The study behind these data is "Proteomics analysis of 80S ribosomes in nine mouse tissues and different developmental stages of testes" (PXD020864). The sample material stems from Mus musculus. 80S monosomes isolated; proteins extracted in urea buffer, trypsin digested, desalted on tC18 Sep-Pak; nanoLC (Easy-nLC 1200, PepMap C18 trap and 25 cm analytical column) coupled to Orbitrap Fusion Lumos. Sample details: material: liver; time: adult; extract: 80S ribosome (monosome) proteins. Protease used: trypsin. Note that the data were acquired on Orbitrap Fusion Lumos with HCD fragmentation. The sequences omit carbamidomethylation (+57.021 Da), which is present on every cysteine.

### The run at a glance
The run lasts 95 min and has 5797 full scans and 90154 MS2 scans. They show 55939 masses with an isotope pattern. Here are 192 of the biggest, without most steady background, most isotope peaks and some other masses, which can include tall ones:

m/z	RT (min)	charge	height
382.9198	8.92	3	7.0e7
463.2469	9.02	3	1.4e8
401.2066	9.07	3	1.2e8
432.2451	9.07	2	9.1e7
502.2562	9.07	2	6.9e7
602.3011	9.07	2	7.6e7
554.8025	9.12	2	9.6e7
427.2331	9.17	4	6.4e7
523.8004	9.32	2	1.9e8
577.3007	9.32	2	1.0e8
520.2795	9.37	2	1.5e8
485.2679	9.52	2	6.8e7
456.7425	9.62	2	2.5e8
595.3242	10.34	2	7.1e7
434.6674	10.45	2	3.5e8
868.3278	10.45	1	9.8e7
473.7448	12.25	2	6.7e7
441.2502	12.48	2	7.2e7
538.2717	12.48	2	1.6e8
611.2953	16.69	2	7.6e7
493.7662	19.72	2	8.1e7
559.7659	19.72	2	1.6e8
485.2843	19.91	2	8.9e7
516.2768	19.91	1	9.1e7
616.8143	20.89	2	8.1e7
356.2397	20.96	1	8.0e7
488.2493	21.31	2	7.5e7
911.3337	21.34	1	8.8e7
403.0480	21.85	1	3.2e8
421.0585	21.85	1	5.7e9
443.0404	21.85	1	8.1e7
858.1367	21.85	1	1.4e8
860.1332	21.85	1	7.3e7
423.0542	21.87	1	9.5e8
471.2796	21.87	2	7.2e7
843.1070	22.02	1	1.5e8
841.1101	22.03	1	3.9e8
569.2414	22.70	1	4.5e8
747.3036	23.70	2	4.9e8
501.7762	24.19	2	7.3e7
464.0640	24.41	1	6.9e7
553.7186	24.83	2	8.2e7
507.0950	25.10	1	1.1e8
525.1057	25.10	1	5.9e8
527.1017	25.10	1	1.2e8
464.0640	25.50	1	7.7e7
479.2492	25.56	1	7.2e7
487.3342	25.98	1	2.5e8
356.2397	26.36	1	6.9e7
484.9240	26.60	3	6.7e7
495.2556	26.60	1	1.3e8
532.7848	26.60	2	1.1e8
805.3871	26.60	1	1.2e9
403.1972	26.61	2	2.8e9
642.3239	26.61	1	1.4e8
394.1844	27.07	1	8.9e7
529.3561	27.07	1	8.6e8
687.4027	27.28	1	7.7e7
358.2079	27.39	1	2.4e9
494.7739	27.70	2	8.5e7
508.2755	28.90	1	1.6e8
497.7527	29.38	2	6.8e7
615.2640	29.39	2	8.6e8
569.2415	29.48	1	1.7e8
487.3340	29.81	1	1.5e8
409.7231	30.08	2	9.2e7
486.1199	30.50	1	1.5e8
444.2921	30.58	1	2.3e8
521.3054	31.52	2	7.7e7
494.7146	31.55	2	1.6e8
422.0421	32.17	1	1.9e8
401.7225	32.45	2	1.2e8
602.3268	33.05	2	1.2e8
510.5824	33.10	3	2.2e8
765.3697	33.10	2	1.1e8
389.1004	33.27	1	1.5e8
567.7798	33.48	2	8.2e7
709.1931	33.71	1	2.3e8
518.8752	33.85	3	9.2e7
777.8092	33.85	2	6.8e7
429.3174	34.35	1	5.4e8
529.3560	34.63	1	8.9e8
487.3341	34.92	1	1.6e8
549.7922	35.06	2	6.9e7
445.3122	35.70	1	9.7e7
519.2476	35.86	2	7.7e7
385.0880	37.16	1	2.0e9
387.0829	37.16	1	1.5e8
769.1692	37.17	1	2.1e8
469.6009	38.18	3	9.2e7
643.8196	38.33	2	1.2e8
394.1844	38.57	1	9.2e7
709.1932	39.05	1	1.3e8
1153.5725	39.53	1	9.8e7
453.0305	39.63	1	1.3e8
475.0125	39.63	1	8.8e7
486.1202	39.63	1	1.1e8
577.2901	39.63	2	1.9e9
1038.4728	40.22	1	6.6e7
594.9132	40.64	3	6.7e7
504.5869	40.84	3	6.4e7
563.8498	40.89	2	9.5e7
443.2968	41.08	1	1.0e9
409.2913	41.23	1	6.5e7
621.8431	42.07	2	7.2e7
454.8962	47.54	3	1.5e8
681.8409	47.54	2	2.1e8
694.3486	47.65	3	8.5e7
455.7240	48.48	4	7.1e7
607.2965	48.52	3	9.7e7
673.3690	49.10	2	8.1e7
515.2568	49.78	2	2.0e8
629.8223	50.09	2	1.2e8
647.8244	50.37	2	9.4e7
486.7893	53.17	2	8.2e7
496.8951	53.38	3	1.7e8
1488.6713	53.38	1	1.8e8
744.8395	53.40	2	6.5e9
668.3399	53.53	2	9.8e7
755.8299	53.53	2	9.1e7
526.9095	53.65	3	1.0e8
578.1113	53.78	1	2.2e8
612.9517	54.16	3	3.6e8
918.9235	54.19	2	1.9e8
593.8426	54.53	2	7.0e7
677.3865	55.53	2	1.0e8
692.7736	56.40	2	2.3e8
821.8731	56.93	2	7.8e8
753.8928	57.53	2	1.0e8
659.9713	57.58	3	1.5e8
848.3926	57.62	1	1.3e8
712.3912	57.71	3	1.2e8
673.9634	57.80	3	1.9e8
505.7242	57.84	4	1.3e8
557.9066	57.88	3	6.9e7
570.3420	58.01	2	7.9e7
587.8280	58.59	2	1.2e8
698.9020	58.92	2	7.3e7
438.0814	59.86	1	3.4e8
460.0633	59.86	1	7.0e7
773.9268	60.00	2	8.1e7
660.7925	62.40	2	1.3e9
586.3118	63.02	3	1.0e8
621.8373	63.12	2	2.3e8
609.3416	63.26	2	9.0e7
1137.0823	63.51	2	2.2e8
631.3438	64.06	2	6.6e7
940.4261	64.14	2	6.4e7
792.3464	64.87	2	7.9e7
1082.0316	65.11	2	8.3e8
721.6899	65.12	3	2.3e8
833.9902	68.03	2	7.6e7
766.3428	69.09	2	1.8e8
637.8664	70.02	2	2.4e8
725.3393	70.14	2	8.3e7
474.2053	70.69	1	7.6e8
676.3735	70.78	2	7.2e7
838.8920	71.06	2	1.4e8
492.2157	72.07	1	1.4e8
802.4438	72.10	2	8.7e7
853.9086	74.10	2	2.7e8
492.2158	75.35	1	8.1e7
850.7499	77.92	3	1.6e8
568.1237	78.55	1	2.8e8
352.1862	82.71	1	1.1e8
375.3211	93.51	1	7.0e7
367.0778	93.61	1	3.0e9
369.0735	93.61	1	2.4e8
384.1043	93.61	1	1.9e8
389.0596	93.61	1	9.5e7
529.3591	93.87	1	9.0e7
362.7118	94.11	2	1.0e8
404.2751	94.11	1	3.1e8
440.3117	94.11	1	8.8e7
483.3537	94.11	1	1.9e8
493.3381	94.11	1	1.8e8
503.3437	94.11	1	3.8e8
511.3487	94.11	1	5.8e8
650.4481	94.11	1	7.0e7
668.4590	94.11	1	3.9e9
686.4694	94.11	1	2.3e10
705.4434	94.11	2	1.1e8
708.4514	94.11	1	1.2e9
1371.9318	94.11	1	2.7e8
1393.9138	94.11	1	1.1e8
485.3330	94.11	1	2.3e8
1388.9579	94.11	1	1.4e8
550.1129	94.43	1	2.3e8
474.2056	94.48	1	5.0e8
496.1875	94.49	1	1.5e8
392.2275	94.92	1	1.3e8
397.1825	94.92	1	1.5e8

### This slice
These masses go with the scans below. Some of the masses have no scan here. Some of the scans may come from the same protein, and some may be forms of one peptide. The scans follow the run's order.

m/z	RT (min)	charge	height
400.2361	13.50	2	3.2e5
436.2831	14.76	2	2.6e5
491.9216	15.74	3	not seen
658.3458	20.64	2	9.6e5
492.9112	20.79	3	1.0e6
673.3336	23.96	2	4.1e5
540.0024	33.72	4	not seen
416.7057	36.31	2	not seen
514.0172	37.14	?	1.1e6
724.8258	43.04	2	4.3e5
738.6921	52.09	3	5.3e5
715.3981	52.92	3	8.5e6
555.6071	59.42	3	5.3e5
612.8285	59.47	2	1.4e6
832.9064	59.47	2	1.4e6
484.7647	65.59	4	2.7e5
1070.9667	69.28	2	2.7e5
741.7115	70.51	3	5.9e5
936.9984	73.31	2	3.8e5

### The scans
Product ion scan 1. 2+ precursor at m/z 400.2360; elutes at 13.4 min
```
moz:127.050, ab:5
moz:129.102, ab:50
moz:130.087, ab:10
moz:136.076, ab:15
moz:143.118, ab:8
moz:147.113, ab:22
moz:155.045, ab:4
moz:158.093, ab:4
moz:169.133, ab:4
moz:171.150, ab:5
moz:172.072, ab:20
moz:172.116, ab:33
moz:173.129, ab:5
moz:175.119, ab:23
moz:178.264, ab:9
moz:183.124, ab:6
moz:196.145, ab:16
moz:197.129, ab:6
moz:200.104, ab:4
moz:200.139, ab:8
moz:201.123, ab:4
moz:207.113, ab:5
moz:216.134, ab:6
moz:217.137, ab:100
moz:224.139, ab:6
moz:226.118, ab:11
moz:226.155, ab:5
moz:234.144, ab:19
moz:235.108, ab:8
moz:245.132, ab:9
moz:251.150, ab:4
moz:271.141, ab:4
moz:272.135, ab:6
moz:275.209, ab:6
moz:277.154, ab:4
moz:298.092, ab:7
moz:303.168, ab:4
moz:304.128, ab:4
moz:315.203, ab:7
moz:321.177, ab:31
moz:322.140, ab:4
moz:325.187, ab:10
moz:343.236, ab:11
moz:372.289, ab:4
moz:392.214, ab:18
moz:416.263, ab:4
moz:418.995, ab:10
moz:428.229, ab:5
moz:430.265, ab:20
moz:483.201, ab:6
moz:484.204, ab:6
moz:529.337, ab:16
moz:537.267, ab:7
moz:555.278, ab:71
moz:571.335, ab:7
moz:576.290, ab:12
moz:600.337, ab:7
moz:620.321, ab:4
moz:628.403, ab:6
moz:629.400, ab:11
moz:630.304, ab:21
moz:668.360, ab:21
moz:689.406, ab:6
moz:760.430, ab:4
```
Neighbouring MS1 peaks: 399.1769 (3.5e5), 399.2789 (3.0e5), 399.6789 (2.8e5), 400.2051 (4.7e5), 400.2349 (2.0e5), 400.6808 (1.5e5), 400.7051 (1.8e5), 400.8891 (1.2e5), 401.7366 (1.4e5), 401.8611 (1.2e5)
Sequence: GNVVSPVK 99%
Source protein: Pro-cathepsin H (Ctsh, P49935)
Interpreted peaks: 129.10: y1-18, 130.09: y1-17, 147.11: y1, 155.05: b2-17, 172.07: b2, 271.14: b3, 343.24: y3, 430.27: y4, 529.34: y5, 537.27: b6-17, 628.40: y6

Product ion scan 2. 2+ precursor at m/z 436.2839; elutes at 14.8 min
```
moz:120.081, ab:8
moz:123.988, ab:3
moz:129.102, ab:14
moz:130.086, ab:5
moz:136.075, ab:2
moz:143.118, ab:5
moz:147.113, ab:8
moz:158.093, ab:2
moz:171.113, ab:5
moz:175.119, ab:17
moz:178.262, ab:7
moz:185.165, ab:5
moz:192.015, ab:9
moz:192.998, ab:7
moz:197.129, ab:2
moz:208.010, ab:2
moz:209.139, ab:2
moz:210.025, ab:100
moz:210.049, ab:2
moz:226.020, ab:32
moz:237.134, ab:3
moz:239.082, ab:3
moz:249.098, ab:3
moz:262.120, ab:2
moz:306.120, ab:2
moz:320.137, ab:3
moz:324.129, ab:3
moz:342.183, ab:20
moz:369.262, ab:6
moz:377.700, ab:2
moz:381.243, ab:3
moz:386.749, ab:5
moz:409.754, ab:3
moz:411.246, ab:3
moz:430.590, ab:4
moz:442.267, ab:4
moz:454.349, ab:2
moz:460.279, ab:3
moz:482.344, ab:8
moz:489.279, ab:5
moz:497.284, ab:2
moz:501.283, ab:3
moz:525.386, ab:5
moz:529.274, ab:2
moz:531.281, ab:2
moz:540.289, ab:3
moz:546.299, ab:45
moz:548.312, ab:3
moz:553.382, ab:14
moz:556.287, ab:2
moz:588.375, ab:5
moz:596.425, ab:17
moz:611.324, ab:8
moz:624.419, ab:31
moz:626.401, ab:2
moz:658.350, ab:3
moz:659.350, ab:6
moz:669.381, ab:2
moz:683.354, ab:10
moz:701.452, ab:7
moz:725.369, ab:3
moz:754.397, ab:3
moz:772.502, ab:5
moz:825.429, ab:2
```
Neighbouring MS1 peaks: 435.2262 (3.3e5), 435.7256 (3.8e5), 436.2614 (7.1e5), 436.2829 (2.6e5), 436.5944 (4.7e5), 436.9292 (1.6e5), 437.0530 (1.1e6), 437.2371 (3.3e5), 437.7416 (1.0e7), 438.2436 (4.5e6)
Sequence: VAIKEALK 90%
Source protein: N-fatty-acyl-amino acid synthase/hydrolase PM20D1 (Pm20d1, Q8C165)
Interpreted peaks: 129.10: y1-18, 130.09: y1-17, 143.12: a2, 147.11: y1, 171.11: b2, 386.75: y7(2+), 442.27: y4-18, 460.28: y4, 588.38: y5, 701.45: y6, 772.50: y7
Likely also present: RVLIAAHGNSLR, charge 3, m/z 436.26; its peaks: 175.12: y1, 369.26: b3, 482.34: b4, 489.28: y4, 546.30: y5, 553.38: b5, 624.42: b6, 683.35: y6, 754.40: y7, 825.43: y8

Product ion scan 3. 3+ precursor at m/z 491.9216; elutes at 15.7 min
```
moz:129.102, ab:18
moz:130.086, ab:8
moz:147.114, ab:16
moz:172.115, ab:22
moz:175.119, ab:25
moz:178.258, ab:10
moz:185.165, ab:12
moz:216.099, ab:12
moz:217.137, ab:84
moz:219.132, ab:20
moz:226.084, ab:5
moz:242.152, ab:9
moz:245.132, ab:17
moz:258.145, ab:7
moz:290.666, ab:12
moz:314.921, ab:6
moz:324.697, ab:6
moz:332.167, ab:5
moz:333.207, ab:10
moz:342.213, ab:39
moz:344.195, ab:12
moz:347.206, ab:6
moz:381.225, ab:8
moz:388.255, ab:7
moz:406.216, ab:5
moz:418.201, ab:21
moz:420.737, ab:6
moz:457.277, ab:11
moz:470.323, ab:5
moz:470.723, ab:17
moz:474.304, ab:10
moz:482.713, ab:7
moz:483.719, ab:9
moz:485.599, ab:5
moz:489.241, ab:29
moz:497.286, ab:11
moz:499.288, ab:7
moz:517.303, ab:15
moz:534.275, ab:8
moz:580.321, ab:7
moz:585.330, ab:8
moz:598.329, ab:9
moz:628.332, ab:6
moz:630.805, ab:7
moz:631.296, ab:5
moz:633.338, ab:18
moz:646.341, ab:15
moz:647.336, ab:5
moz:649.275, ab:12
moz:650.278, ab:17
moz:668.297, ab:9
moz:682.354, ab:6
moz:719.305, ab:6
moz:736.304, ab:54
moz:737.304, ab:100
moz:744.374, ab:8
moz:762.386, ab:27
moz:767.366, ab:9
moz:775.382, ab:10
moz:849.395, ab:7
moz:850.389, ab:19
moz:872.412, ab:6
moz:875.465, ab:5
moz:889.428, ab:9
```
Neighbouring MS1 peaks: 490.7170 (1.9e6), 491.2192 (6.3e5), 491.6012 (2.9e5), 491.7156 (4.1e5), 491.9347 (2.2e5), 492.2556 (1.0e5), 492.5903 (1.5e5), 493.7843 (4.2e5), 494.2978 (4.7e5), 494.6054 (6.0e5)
Sequence: KSQLQNEEELQK 99%
Source protein: Cytochrome P450 4A14 (Cyp4a14, O35728)
Interpreted peaks: 129.10: y1-18, 130.09: y1-17, 147.11: y1, 258.15: y2-17, 344.20: b3, 388.26: y3, 457.28: b4, 470.72: b8-17(2+), 499.29: y4-18, 517.30: y4, 585.33: b5, 628.33: y5-18, 646.34: y5, 682.35: b6-17, 775.38: y6, 872.41: y7-17, 889.43: y7
Likely also present: RKPDTIEVQQMK, charge 3, m/z 491.60; its peaks: 497.29: b4, 534.28: y4, 598.33: b5, 633.34: y5, 762.39: y6, 875.47: y7

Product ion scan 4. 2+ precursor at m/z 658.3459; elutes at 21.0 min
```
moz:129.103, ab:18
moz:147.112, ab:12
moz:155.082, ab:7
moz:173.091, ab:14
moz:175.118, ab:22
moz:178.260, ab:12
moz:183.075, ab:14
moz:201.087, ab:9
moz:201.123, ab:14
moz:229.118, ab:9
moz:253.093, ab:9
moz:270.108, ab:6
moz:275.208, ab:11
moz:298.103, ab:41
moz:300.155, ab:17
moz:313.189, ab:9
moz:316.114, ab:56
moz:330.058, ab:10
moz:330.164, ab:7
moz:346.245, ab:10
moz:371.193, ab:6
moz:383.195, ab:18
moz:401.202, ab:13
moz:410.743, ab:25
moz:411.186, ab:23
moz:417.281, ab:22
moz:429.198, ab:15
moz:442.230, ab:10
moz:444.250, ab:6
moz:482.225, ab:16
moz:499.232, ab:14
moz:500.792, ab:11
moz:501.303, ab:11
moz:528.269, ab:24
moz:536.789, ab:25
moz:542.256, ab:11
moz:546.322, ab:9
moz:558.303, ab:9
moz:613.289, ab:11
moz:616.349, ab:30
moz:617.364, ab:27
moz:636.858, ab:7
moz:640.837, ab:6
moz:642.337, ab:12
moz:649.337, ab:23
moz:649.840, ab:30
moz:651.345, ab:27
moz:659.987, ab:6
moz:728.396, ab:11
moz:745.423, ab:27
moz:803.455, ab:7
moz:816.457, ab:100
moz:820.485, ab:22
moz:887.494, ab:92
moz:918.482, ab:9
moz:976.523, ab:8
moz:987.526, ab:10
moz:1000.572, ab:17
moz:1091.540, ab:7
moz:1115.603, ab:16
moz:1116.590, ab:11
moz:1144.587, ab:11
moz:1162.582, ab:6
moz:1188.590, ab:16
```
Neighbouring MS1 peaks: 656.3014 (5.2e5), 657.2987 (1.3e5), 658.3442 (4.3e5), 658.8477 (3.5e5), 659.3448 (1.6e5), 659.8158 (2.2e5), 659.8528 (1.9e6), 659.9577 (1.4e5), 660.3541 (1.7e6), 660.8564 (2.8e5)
Sequence: EADLAAQAEAAKK 99%
Source protein: Large ribosomal subunit protein uL11m (Mrpl11, Q9CQF0)
Interpreted peaks: 129.10: y1-18, 147.11: y1, 173.09: a2, 183.08: b2-18, 201.09: b2, 201.12: int(DL-28), 229.12: int(DL), 275.21: y2, 298.10: b3-18, 300.16: int(ADL), 316.11: b3, 346.25: y3, 371.19: int(ADLA), 401.20: a4, 411.19: b4-18, 417.28: y4, 429.20: b4, 444.25: y9(2+), 482.23: b5-18, 500.79: y10(2+), 546.32: y5, 558.30: y11(2+), 617.36: y6, 649.34: p-18(2+), 649.84: p-17(2+), 728.40: y7-17, 745.42: y7, 816.46: y8, 887.49: y9, 1000.57: y10, 1115.60: y11

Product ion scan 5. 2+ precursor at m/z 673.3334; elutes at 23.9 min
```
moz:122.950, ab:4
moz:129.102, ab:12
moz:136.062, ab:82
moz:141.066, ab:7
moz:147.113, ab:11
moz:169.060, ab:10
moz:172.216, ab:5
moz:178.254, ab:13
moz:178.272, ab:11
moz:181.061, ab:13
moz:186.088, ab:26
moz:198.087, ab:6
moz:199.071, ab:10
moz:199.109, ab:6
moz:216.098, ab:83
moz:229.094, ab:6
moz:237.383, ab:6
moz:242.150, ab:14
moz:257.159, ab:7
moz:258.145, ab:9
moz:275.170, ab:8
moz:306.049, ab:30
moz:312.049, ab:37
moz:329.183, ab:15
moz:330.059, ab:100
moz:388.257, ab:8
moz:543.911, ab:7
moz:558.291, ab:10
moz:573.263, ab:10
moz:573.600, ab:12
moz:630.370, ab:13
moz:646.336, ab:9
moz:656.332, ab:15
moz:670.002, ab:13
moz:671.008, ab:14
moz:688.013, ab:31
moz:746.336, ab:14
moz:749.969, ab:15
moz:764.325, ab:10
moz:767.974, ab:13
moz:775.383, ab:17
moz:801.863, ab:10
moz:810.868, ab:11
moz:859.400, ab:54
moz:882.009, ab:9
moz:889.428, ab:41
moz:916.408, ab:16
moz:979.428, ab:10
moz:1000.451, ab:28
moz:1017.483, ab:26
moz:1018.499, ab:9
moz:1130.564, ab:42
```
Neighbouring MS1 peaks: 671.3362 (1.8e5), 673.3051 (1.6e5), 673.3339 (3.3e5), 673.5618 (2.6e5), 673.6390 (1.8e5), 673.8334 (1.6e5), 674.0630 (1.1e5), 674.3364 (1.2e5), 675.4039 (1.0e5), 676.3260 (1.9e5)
Compared with scan 3, the neutral mass is about 128.09 Da lighter. Recurring here: scan 3's y1, y3, y5, y6 and y7. Moved by the same mass: that scan's b3 to 216.10 (b2 here), b4 to 329.18 (b3 here).
Sequence: SQLQNEEELQK 99%
Source protein: Cytochrome P450 4A14 (Cyp4a14, O35728)
Interpreted peaks: 129.10: y1-18, 147.11: y1, 198.09: b2-18, 199.07: b2-17, 216.10: b2, 257.16: y2-18, 258.15: y2-17, 275.17: y2, 329.18: b3, 388.26: y3, 646.34: y5, 775.38: y6, 889.43: y7, 1000.45: y8-17, 1017.48: y8, 1130.56: y9

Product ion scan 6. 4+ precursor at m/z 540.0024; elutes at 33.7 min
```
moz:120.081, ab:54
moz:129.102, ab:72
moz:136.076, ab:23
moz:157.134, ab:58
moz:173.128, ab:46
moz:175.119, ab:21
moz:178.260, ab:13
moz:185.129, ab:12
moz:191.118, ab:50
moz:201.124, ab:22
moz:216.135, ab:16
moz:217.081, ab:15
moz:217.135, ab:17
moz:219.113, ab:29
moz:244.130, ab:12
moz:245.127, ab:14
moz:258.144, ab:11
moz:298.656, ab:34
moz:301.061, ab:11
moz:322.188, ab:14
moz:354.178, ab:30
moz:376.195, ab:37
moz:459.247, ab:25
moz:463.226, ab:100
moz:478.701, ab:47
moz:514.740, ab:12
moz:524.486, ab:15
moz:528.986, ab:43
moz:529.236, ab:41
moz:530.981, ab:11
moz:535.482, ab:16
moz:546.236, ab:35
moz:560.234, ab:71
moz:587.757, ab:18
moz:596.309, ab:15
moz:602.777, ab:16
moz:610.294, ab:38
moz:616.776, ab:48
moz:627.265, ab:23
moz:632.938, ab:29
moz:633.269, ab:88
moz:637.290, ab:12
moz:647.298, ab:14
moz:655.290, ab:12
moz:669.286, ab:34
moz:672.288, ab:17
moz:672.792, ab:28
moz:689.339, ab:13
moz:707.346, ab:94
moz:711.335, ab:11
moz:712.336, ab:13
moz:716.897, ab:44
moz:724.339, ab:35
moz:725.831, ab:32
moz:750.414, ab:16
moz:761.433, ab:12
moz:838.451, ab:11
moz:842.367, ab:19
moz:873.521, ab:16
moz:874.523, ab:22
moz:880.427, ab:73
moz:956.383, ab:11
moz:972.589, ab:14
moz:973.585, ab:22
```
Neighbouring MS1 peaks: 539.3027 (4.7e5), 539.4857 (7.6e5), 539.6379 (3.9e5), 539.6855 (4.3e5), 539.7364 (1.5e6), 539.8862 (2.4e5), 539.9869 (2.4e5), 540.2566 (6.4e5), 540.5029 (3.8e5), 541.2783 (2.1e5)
Sequence: FAPDSSHHSHAYLPFSGGSR 90%
Source protein: Cytochrome P450 4A14 (Cyp4a14, O35728)
Interpreted peaks: 120.08: Imm-F, 136.08: Imm-Y, 175.12: y1, 191.12: a2, 219.11: b2, 245.13: y2-17, 354.18: y7(2+), 376.20: y4, 463.23: y5, 587.76: b11(2+), 610.29: y6, 669.29: b12(2+), 689.34: y7-18, 707.35: y7, 725.83: b13(2+)

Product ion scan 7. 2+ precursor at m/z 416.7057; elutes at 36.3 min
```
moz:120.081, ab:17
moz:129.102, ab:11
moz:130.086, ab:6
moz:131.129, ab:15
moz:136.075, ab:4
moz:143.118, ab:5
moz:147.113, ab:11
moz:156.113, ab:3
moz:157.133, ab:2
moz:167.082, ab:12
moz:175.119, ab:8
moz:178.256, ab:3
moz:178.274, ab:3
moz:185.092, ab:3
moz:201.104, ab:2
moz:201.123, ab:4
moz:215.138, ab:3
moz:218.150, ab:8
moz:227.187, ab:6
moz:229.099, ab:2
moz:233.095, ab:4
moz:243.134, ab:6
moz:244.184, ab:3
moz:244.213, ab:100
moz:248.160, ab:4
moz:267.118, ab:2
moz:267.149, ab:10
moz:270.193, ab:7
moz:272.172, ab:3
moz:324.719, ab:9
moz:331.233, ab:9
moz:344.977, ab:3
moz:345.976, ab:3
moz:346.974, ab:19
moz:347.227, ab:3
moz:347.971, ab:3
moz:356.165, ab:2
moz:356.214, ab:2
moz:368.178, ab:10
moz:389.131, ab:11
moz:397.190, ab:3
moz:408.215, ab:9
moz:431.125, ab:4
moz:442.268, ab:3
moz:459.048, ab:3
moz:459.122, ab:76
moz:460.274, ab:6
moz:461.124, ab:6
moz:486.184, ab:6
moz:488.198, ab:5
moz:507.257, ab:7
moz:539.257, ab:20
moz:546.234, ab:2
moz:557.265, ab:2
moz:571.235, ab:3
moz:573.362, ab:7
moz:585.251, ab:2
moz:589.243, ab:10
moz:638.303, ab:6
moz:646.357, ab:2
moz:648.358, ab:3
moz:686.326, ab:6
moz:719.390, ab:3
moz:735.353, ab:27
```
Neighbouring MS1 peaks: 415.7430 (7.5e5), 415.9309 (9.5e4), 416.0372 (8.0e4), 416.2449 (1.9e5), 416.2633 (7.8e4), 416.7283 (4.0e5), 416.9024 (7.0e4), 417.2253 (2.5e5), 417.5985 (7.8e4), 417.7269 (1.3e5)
Sequence: PPMCVTK 90%
Source protein: Alanine--glyoxylate aminotransferase 2, mitochondrial (Agxt2, Q3UEG6)
Interpreted peaks: 129.10: y1-18, 130.09: y1-17, 147.11: y1, 248.16: y2, 347.23: y3, 368.18: y6(2+), 486.18: b4, 507.26: y4, 585.25: b5, 638.30: y5, 735.35: y6

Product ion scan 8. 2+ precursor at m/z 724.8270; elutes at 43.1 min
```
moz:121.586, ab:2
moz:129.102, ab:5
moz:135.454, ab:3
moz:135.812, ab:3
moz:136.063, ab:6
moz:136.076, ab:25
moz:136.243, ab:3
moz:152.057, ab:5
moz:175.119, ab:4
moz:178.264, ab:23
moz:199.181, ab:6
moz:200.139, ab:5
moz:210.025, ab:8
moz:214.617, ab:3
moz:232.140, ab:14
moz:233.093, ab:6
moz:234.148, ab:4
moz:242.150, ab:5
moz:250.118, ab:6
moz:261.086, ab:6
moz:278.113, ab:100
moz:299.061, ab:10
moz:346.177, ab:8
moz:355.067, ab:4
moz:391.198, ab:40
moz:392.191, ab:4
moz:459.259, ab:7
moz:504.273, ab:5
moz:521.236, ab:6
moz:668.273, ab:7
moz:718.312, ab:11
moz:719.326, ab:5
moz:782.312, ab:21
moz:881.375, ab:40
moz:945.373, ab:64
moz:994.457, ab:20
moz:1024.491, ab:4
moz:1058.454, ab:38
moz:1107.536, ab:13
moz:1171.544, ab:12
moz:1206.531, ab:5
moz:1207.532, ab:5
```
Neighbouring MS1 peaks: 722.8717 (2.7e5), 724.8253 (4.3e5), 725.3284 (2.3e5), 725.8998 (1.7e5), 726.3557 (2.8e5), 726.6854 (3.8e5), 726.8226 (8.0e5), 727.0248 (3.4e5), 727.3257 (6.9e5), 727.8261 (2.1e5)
Sequence: YNIIYNM[Oxidation]SSDGR 99%
Source protein: Cytochrome P450 4A14 (Cyp4a14, O35728)
Interpreted peaks: 136.08: Imm-Y, 175.12: y1, 232.14: y2, 250.12: a2, 261.09: b2-17, 278.11: b2, 391.20: b3, 504.27: b4, 521.24: y5, 668.27: y6, 718.31: y7-64, 782.31: y7, 881.38: y8-64, 945.37: y8, 994.46: y9-64, 1058.45: y9, 1107.54: y10-64, 1171.54: y10

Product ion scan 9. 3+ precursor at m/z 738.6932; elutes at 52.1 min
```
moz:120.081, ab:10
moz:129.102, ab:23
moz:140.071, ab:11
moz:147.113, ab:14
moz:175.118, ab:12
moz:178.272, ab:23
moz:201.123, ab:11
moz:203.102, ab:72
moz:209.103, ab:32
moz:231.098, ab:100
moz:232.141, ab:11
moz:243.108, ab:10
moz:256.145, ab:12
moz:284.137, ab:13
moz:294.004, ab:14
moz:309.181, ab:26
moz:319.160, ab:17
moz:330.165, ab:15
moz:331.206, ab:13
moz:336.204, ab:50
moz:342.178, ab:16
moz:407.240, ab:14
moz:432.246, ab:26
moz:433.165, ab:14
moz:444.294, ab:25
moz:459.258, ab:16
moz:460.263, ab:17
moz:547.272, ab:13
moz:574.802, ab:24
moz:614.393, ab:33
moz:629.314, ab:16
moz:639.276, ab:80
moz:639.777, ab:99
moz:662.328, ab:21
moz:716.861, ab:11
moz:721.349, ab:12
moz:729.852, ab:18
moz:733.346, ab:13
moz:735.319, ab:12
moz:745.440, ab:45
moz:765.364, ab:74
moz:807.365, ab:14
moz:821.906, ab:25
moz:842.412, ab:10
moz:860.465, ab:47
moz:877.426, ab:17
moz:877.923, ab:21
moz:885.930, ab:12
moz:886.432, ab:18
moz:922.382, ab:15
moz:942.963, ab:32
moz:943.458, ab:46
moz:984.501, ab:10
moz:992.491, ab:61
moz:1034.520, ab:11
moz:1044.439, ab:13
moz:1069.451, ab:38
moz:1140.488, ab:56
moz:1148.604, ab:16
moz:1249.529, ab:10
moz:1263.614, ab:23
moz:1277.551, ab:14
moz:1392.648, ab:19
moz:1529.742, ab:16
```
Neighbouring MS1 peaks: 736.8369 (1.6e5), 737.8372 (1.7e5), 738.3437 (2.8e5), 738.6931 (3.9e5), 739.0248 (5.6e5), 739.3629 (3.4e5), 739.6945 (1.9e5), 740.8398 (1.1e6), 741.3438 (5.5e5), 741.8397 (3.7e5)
Sequence: TEVNQIHEDCKDMGLLVGR 99%
Source protein: Alanine--glyoxylate aminotransferase 2, mitochondrial (Agxt2, Q3UEG6)
Interpreted peaks: 175.12: y1, 203.10: a2, 231.10: b2, 232.14: y2, 243.11: int(NQ), 330.17: b3, 331.21: y3, 342.18: int(VNQ), 444.29: y4, 574.80: y10(2+), 614.39: y6, 735.32: b12(2+), 745.44: y7, 765.36: y13(2+), 821.91: y14(2+), 860.47: y8, 877.43: y15-17(2+), 877.92: y15-17(2+) iso1, 885.93: y15(2+), 886.43: y15(2+) iso1, 942.96: y16(2+), 943.46: y16(2+) iso1, 992.49: y17(2+), 1148.60: y10, 1263.61: y11, 1392.65: y12, 1529.74: y13
Likely also present: VVHAFDMEDLGDK, charge 2, m/z 738.34; its peaks: 147.11: y1, 319.16: y3, 336.20: b3, 407.24: b4, 432.25: y4, 547.27: y5, 922.38: y8, 1044.44: b9, 1069.45: y9, 1140.49: y10, 1277.55: y11

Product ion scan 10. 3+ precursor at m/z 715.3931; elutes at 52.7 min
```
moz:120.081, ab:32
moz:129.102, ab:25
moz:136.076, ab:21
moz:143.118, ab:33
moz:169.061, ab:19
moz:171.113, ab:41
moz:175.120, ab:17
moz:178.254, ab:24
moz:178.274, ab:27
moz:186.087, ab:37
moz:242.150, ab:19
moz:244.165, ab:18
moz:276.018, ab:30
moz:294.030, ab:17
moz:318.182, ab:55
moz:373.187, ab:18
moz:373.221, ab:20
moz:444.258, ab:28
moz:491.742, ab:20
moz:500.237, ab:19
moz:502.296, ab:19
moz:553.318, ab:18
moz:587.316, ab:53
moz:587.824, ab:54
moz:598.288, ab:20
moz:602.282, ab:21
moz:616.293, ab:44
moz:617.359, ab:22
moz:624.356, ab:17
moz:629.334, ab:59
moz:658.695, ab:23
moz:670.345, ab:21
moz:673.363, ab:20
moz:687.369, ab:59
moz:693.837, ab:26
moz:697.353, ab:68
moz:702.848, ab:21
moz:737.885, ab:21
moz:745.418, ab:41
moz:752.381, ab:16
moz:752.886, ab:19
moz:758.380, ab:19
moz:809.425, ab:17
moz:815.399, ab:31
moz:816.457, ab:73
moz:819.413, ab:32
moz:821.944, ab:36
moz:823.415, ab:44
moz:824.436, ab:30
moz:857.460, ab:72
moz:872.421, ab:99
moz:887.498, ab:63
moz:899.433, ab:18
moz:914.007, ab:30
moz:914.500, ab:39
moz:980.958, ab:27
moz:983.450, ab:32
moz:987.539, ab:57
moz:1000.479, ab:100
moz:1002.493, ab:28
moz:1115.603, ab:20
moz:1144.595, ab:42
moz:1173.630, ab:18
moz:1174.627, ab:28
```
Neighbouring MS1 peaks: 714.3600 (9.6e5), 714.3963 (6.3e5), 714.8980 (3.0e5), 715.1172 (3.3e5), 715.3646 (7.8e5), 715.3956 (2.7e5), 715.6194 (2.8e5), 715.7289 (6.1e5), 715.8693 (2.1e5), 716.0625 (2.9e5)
Compared with scan 4, this peptide measures about 828.48 Da heavier. Recurring here: that scan's y6, y7, y8, y9, y9(2+) and y11. Moved by the same mass: scan 4's b3 to 1144.60 (b11 here).
Sequence: AVFLAAQKEADLAAQAEAAKK 99%
Source protein: Large ribosomal subunit protein uL11m (Mrpl11, Q9CQF0)
Interpreted peaks: 120.08: Imm-F, 129.10: y1-18, 143.12: a2, 171.11: b2, 318.18: b3, 373.22: y7(2+), 444.26: y9(2+), 502.30: b5, 617.36: y6, 629.33: b12(2+), 658.70: y19(3+), 745.42: y7, 816.46: y8, 821.94: y16(2+), 857.46: y17(2+), 887.50: y9, 914.01: y18(2+), 987.54: y19(2+), 1115.60: y11, 1144.60: b11
Likely also present: AGIPKEEVKEVYMGNVIQGGEGQAPTR, charge 4, m/z 715.12; its peaks: 175.12: y1, 242.15: b3, 758.38: y7, 815.40: y8, 872.42: y9, 1000.48: y10

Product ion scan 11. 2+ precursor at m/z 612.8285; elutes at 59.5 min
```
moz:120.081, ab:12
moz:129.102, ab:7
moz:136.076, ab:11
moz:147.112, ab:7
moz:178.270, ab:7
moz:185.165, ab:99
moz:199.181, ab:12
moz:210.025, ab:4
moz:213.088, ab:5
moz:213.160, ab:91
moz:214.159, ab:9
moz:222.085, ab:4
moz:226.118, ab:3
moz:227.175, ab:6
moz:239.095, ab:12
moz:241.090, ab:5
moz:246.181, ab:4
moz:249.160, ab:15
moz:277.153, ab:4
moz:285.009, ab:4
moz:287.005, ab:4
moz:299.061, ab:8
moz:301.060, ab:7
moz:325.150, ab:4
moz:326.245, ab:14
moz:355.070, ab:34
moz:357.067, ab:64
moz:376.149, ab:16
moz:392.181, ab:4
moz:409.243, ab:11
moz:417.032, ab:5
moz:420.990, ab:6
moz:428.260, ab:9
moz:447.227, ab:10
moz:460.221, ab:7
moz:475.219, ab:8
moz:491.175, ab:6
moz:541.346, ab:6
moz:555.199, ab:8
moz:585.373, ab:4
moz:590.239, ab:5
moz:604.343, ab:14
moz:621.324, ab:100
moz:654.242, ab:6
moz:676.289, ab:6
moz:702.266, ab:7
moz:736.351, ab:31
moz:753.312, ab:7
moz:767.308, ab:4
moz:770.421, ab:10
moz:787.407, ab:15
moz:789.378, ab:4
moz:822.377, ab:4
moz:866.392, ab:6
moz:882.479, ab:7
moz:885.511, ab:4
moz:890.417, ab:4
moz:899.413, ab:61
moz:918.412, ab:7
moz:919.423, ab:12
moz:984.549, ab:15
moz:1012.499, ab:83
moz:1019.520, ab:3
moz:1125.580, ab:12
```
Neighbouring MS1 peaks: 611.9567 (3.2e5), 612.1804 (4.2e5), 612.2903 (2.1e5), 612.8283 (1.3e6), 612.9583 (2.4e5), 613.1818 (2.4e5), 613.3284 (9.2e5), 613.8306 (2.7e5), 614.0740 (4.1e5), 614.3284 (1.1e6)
Sequence: VLLYDPDYVK 99%
Source protein: Cytochrome P450 4A14 (Cyp4a14, O35728)
Interpreted peaks: 129.10: y1-18, 136.08: Imm-Y, 147.11: y1, 185.17: a2, 199.18: int(LL-28), 213.09: int(DP), 213.16: b2, 227.18: int(LL), 246.18: y2, 249.16: int(LY-28), 277.15: int(LY), 326.25: b3, 376.15: int(YDP), 392.18: int(LYD), 409.24: y3, 475.22: int(PDYV), 491.18: int(YDPD), 621.32: y5, 736.35: y6, 899.41: y7, 1012.50: y8, 1125.58: y9

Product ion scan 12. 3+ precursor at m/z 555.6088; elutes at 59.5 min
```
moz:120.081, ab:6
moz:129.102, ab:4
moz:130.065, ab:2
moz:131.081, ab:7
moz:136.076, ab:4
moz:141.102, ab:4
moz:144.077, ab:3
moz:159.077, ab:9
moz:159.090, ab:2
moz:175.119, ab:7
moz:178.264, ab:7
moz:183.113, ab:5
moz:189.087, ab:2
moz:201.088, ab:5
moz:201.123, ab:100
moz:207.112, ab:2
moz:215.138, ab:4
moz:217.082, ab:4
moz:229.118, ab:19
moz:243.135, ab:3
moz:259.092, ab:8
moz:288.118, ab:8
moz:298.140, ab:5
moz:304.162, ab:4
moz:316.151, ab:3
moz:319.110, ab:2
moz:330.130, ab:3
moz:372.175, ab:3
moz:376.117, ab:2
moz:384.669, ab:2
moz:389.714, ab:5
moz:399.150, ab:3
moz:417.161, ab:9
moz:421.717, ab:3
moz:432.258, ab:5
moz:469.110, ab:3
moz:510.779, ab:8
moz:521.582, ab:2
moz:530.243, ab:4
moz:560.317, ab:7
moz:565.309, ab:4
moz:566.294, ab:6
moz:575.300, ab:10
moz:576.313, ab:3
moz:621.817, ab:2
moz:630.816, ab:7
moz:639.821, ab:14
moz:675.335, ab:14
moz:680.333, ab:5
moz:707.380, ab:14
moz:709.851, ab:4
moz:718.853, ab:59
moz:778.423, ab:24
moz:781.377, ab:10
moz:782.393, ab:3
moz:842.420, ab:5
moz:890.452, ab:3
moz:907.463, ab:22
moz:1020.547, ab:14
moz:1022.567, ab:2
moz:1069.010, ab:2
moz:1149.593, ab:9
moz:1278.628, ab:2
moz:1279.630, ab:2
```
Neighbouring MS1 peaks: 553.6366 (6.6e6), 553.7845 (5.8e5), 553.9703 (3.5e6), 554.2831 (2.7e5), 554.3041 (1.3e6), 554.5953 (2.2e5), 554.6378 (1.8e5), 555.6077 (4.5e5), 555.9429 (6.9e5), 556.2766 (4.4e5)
Sequence: DLSAEELEAFQKER 99%
Source protein: Large ribosomal subunit protein uL11m (Mrpl11, Q9CQF0)
Interpreted peaks: 120.08: Imm-F, 131.08: int(SA-28), 159.08: int(SA), 175.12: y1, 201.09: int(AE), 201.12: a2, 215.14: int(EL-28), 229.12: b2, 243.14: int(EL), 259.09: int(EE), 288.12: int(SAE), 298.14: b3-18, 304.16: y2, 316.15: b3, 330.13: int(AEE), 372.18: int(EEL), 389.71: y6(2+), 417.16: int(SAEE), 432.26: y3, 510.78: y8(2+), 560.32: y4, 566.29: y9-18(2+), 575.30: y9(2+), 630.82: y10-18(2+), 639.82: y10(2+), 675.34: y11(2+), 707.38: y5, 709.85: y12-18(2+), 718.85: y12(2+), 778.42: y6, 907.46: y7, 1020.55: y8, 1149.59: y9, 1278.63: y10, 1279.63: y10 iso1

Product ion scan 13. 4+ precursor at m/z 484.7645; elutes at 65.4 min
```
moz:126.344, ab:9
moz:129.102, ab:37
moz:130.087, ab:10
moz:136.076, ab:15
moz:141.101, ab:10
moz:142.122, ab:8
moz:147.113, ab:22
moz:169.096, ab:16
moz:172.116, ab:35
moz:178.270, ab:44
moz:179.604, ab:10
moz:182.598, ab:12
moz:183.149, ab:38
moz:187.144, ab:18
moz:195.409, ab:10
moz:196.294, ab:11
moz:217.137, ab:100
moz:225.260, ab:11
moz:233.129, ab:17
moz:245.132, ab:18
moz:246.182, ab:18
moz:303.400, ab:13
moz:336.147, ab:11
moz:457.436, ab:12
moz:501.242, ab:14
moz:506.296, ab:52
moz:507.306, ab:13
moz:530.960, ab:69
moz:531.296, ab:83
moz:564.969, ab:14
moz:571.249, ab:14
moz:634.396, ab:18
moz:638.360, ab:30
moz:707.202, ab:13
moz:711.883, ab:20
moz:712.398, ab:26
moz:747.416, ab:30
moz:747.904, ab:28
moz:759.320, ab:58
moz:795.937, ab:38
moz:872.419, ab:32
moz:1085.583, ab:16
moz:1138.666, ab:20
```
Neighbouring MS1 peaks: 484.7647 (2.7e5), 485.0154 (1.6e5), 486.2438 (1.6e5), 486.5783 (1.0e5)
Sequence: MLTPAFHYDILKPYVK 99%
Source protein: Cytochrome P450 4A14 (Cyp4a14, O35728) (or a close relative)
Interpreted peaks: 129.10: y1-18, 130.09: y1-17, 136.08: Imm-Y, 141.10: int(PA-28), 147.11: y1, 169.10: int(PA), 217.14: a2, 245.13: b2, 246.18: y2, 506.30: y4, 530.96: y13(3+), 531.30: y13(3+) iso1, 634.40: y5, 638.36: y10(2+), 711.88: y11(2+), 747.42: y12(2+), 795.94: y13(2+), 1138.67: y9

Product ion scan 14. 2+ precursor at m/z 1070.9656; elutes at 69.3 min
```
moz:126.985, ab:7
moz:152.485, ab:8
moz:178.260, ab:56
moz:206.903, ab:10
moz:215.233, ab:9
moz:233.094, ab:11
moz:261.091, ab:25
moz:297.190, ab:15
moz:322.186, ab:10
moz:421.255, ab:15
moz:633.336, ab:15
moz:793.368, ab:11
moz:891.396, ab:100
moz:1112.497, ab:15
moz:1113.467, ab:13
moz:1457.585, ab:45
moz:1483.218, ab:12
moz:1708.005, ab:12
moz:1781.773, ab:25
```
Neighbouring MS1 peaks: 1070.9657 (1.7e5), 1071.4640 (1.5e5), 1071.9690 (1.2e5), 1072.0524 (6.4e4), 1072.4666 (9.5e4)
Sequence: MEVPGGIGCQSTMCPDVFR 90%
Source protein: Alanine--glyoxylate aminotransferase 2, mitochondrial (Agxt2, Q3UEG6)
Interpreted peaks: 233.09: a2, 261.09: b2, 322.19: y2, 421.26: y3, 633.34: y5, 793.37: y6, 891.40: y16(2+), 1112.50: y9, 1457.59: y12, 1781.77: y16

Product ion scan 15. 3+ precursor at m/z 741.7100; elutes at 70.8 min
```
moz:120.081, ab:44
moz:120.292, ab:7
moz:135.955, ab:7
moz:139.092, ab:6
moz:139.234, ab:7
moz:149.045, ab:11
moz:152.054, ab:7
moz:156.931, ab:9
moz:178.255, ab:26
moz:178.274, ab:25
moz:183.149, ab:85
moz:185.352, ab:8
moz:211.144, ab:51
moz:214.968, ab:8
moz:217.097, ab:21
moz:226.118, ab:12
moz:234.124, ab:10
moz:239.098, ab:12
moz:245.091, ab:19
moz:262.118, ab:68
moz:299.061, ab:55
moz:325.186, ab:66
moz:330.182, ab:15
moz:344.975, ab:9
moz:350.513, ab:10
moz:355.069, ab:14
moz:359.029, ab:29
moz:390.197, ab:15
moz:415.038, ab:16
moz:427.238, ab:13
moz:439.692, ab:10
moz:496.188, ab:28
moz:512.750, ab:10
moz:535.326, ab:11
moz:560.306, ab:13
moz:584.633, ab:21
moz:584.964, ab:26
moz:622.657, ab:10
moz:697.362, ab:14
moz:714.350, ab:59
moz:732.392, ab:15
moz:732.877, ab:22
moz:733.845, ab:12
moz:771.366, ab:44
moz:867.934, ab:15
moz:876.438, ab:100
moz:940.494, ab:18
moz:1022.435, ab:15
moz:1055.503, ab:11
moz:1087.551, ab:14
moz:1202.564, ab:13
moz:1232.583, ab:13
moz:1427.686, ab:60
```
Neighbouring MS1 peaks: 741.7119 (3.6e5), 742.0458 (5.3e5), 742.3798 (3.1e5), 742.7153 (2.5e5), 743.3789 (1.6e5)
Sequence: FNPLPLNPQDFSGVHGINEK 99%
Source protein: N-fatty-acyl-amino acid synthase/hydrolase PM20D1 (Pm20d1, Q8C165)
Interpreted peaks: 120.08: Imm-F, 183.15: int(PL-28), 211.14: int(PL), 226.12: int(PQ), 234.12: a2, 245.09: b2-17, 262.12: b2, 325.19: int(NPL), 390.20: y3, 427.24: y8(2+), 535.33: int(PLPLN), 560.31: y5, 697.36: y6, 714.35: y13(2+), 771.37: y14(2+), 867.93: y16-17(2+), 876.44: y16(2+), 940.49: y9, 1087.55: y10, 1202.56: y11, 1427.69: b13

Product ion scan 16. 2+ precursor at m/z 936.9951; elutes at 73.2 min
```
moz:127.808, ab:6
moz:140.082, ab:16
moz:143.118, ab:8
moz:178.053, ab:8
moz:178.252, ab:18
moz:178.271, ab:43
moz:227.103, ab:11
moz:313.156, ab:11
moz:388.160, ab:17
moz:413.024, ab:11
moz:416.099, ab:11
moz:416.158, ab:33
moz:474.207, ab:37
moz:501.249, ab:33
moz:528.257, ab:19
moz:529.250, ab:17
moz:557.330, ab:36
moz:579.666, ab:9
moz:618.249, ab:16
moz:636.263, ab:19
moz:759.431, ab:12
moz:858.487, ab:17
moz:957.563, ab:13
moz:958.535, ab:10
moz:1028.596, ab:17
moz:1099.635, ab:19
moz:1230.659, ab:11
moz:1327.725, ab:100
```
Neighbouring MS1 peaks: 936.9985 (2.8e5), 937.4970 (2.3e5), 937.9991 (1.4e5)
Sequence: GIGNGFPMAAVVTTPEIAK 90%
Source protein: Alanine--glyoxylate aminotransferase 2, mitochondrial (Agxt2, Q3UEG6)
Interpreted peaks: 143.12: a2, 227.10: int(PE), 528.26: b6-18, 529.25: b6-17, 557.33: y5, 759.43: y7, 858.49: y8, 957.56: y9, 1028.60: y10, 1099.64: y11, 1230.66: y12, 1327.73: y13

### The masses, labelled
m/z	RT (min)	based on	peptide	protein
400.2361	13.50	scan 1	GNVVSPVK	Ctsh
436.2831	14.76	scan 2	VAIKEALK	Pm20d1
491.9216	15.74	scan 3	KSQLQNEEELQK	Cyp4a14
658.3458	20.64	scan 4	EADLAAQAEAAKK	Mrpl11
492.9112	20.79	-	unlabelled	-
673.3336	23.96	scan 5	SQLQNEEELQK	Cyp4a14
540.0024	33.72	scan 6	FAPDSSHHSHAYLPFSGGSR	Cyp4a14
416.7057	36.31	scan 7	PPMCVTK	Agxt2
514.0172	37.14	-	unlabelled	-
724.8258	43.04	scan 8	YNIIYNM[Oxidation]SSDGR	Cyp4a14
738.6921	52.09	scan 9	TEVNQIHEDCKDMGLLVGR	Agxt2
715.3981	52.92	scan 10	AVFLAAQKEADLAAQAEAAKK	Mrpl11
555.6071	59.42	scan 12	DLSAEELEAFQKER	Mrpl11
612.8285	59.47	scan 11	VLLYDPDYVK	Cyp4a14
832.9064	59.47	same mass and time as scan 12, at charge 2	DLSAEELEAFQKER	Mrpl11
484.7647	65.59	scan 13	MLTPAFHYDILKPYVK	Cyp4a14 (or a close relative)
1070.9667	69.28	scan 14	MEVPGGIGCQSTMCPDVFR	Agxt2
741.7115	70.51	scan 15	FNPLPLNPQDFSGVHGINEK	Pm20d1
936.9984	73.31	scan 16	GIGNGFPMAAVVTTPEIAK	Agxt2

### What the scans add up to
- Scans 2 and 15: 2 peptides of N-fatty-acyl-amino acid synthase/hydrolase PM20D1 (Pm20d1, Q8C165). These scans cover residues 49-56 and 451-470 of its 503 residues.
- Scans 3, 5, 6, 8, 11 and 13: 6 peptides of Cytochrome P450 4A14 (Cyp4a14, O35728). These scans cover residues 94-103, 142-157, 236-247, 268-279 and 433-452 of its 507 residues. 1 of the peptides could also come from a close relative.
- Scans 4, 10 and 12: 3 peptides of Large ribosomal subunit protein uL11m (Mrpl11, Q9CQF0). These scans cover residues 158-192 of its 192 residues.
- Scans 7, 9, 14 and 16: 4 peptides of Alanine--glyoxylate aminotransferase 2, mitochondrial (Agxt2, Q3UEG6). These scans cover residues 214-232, 350-368, 454-472 and 484-490 of its 513 residues.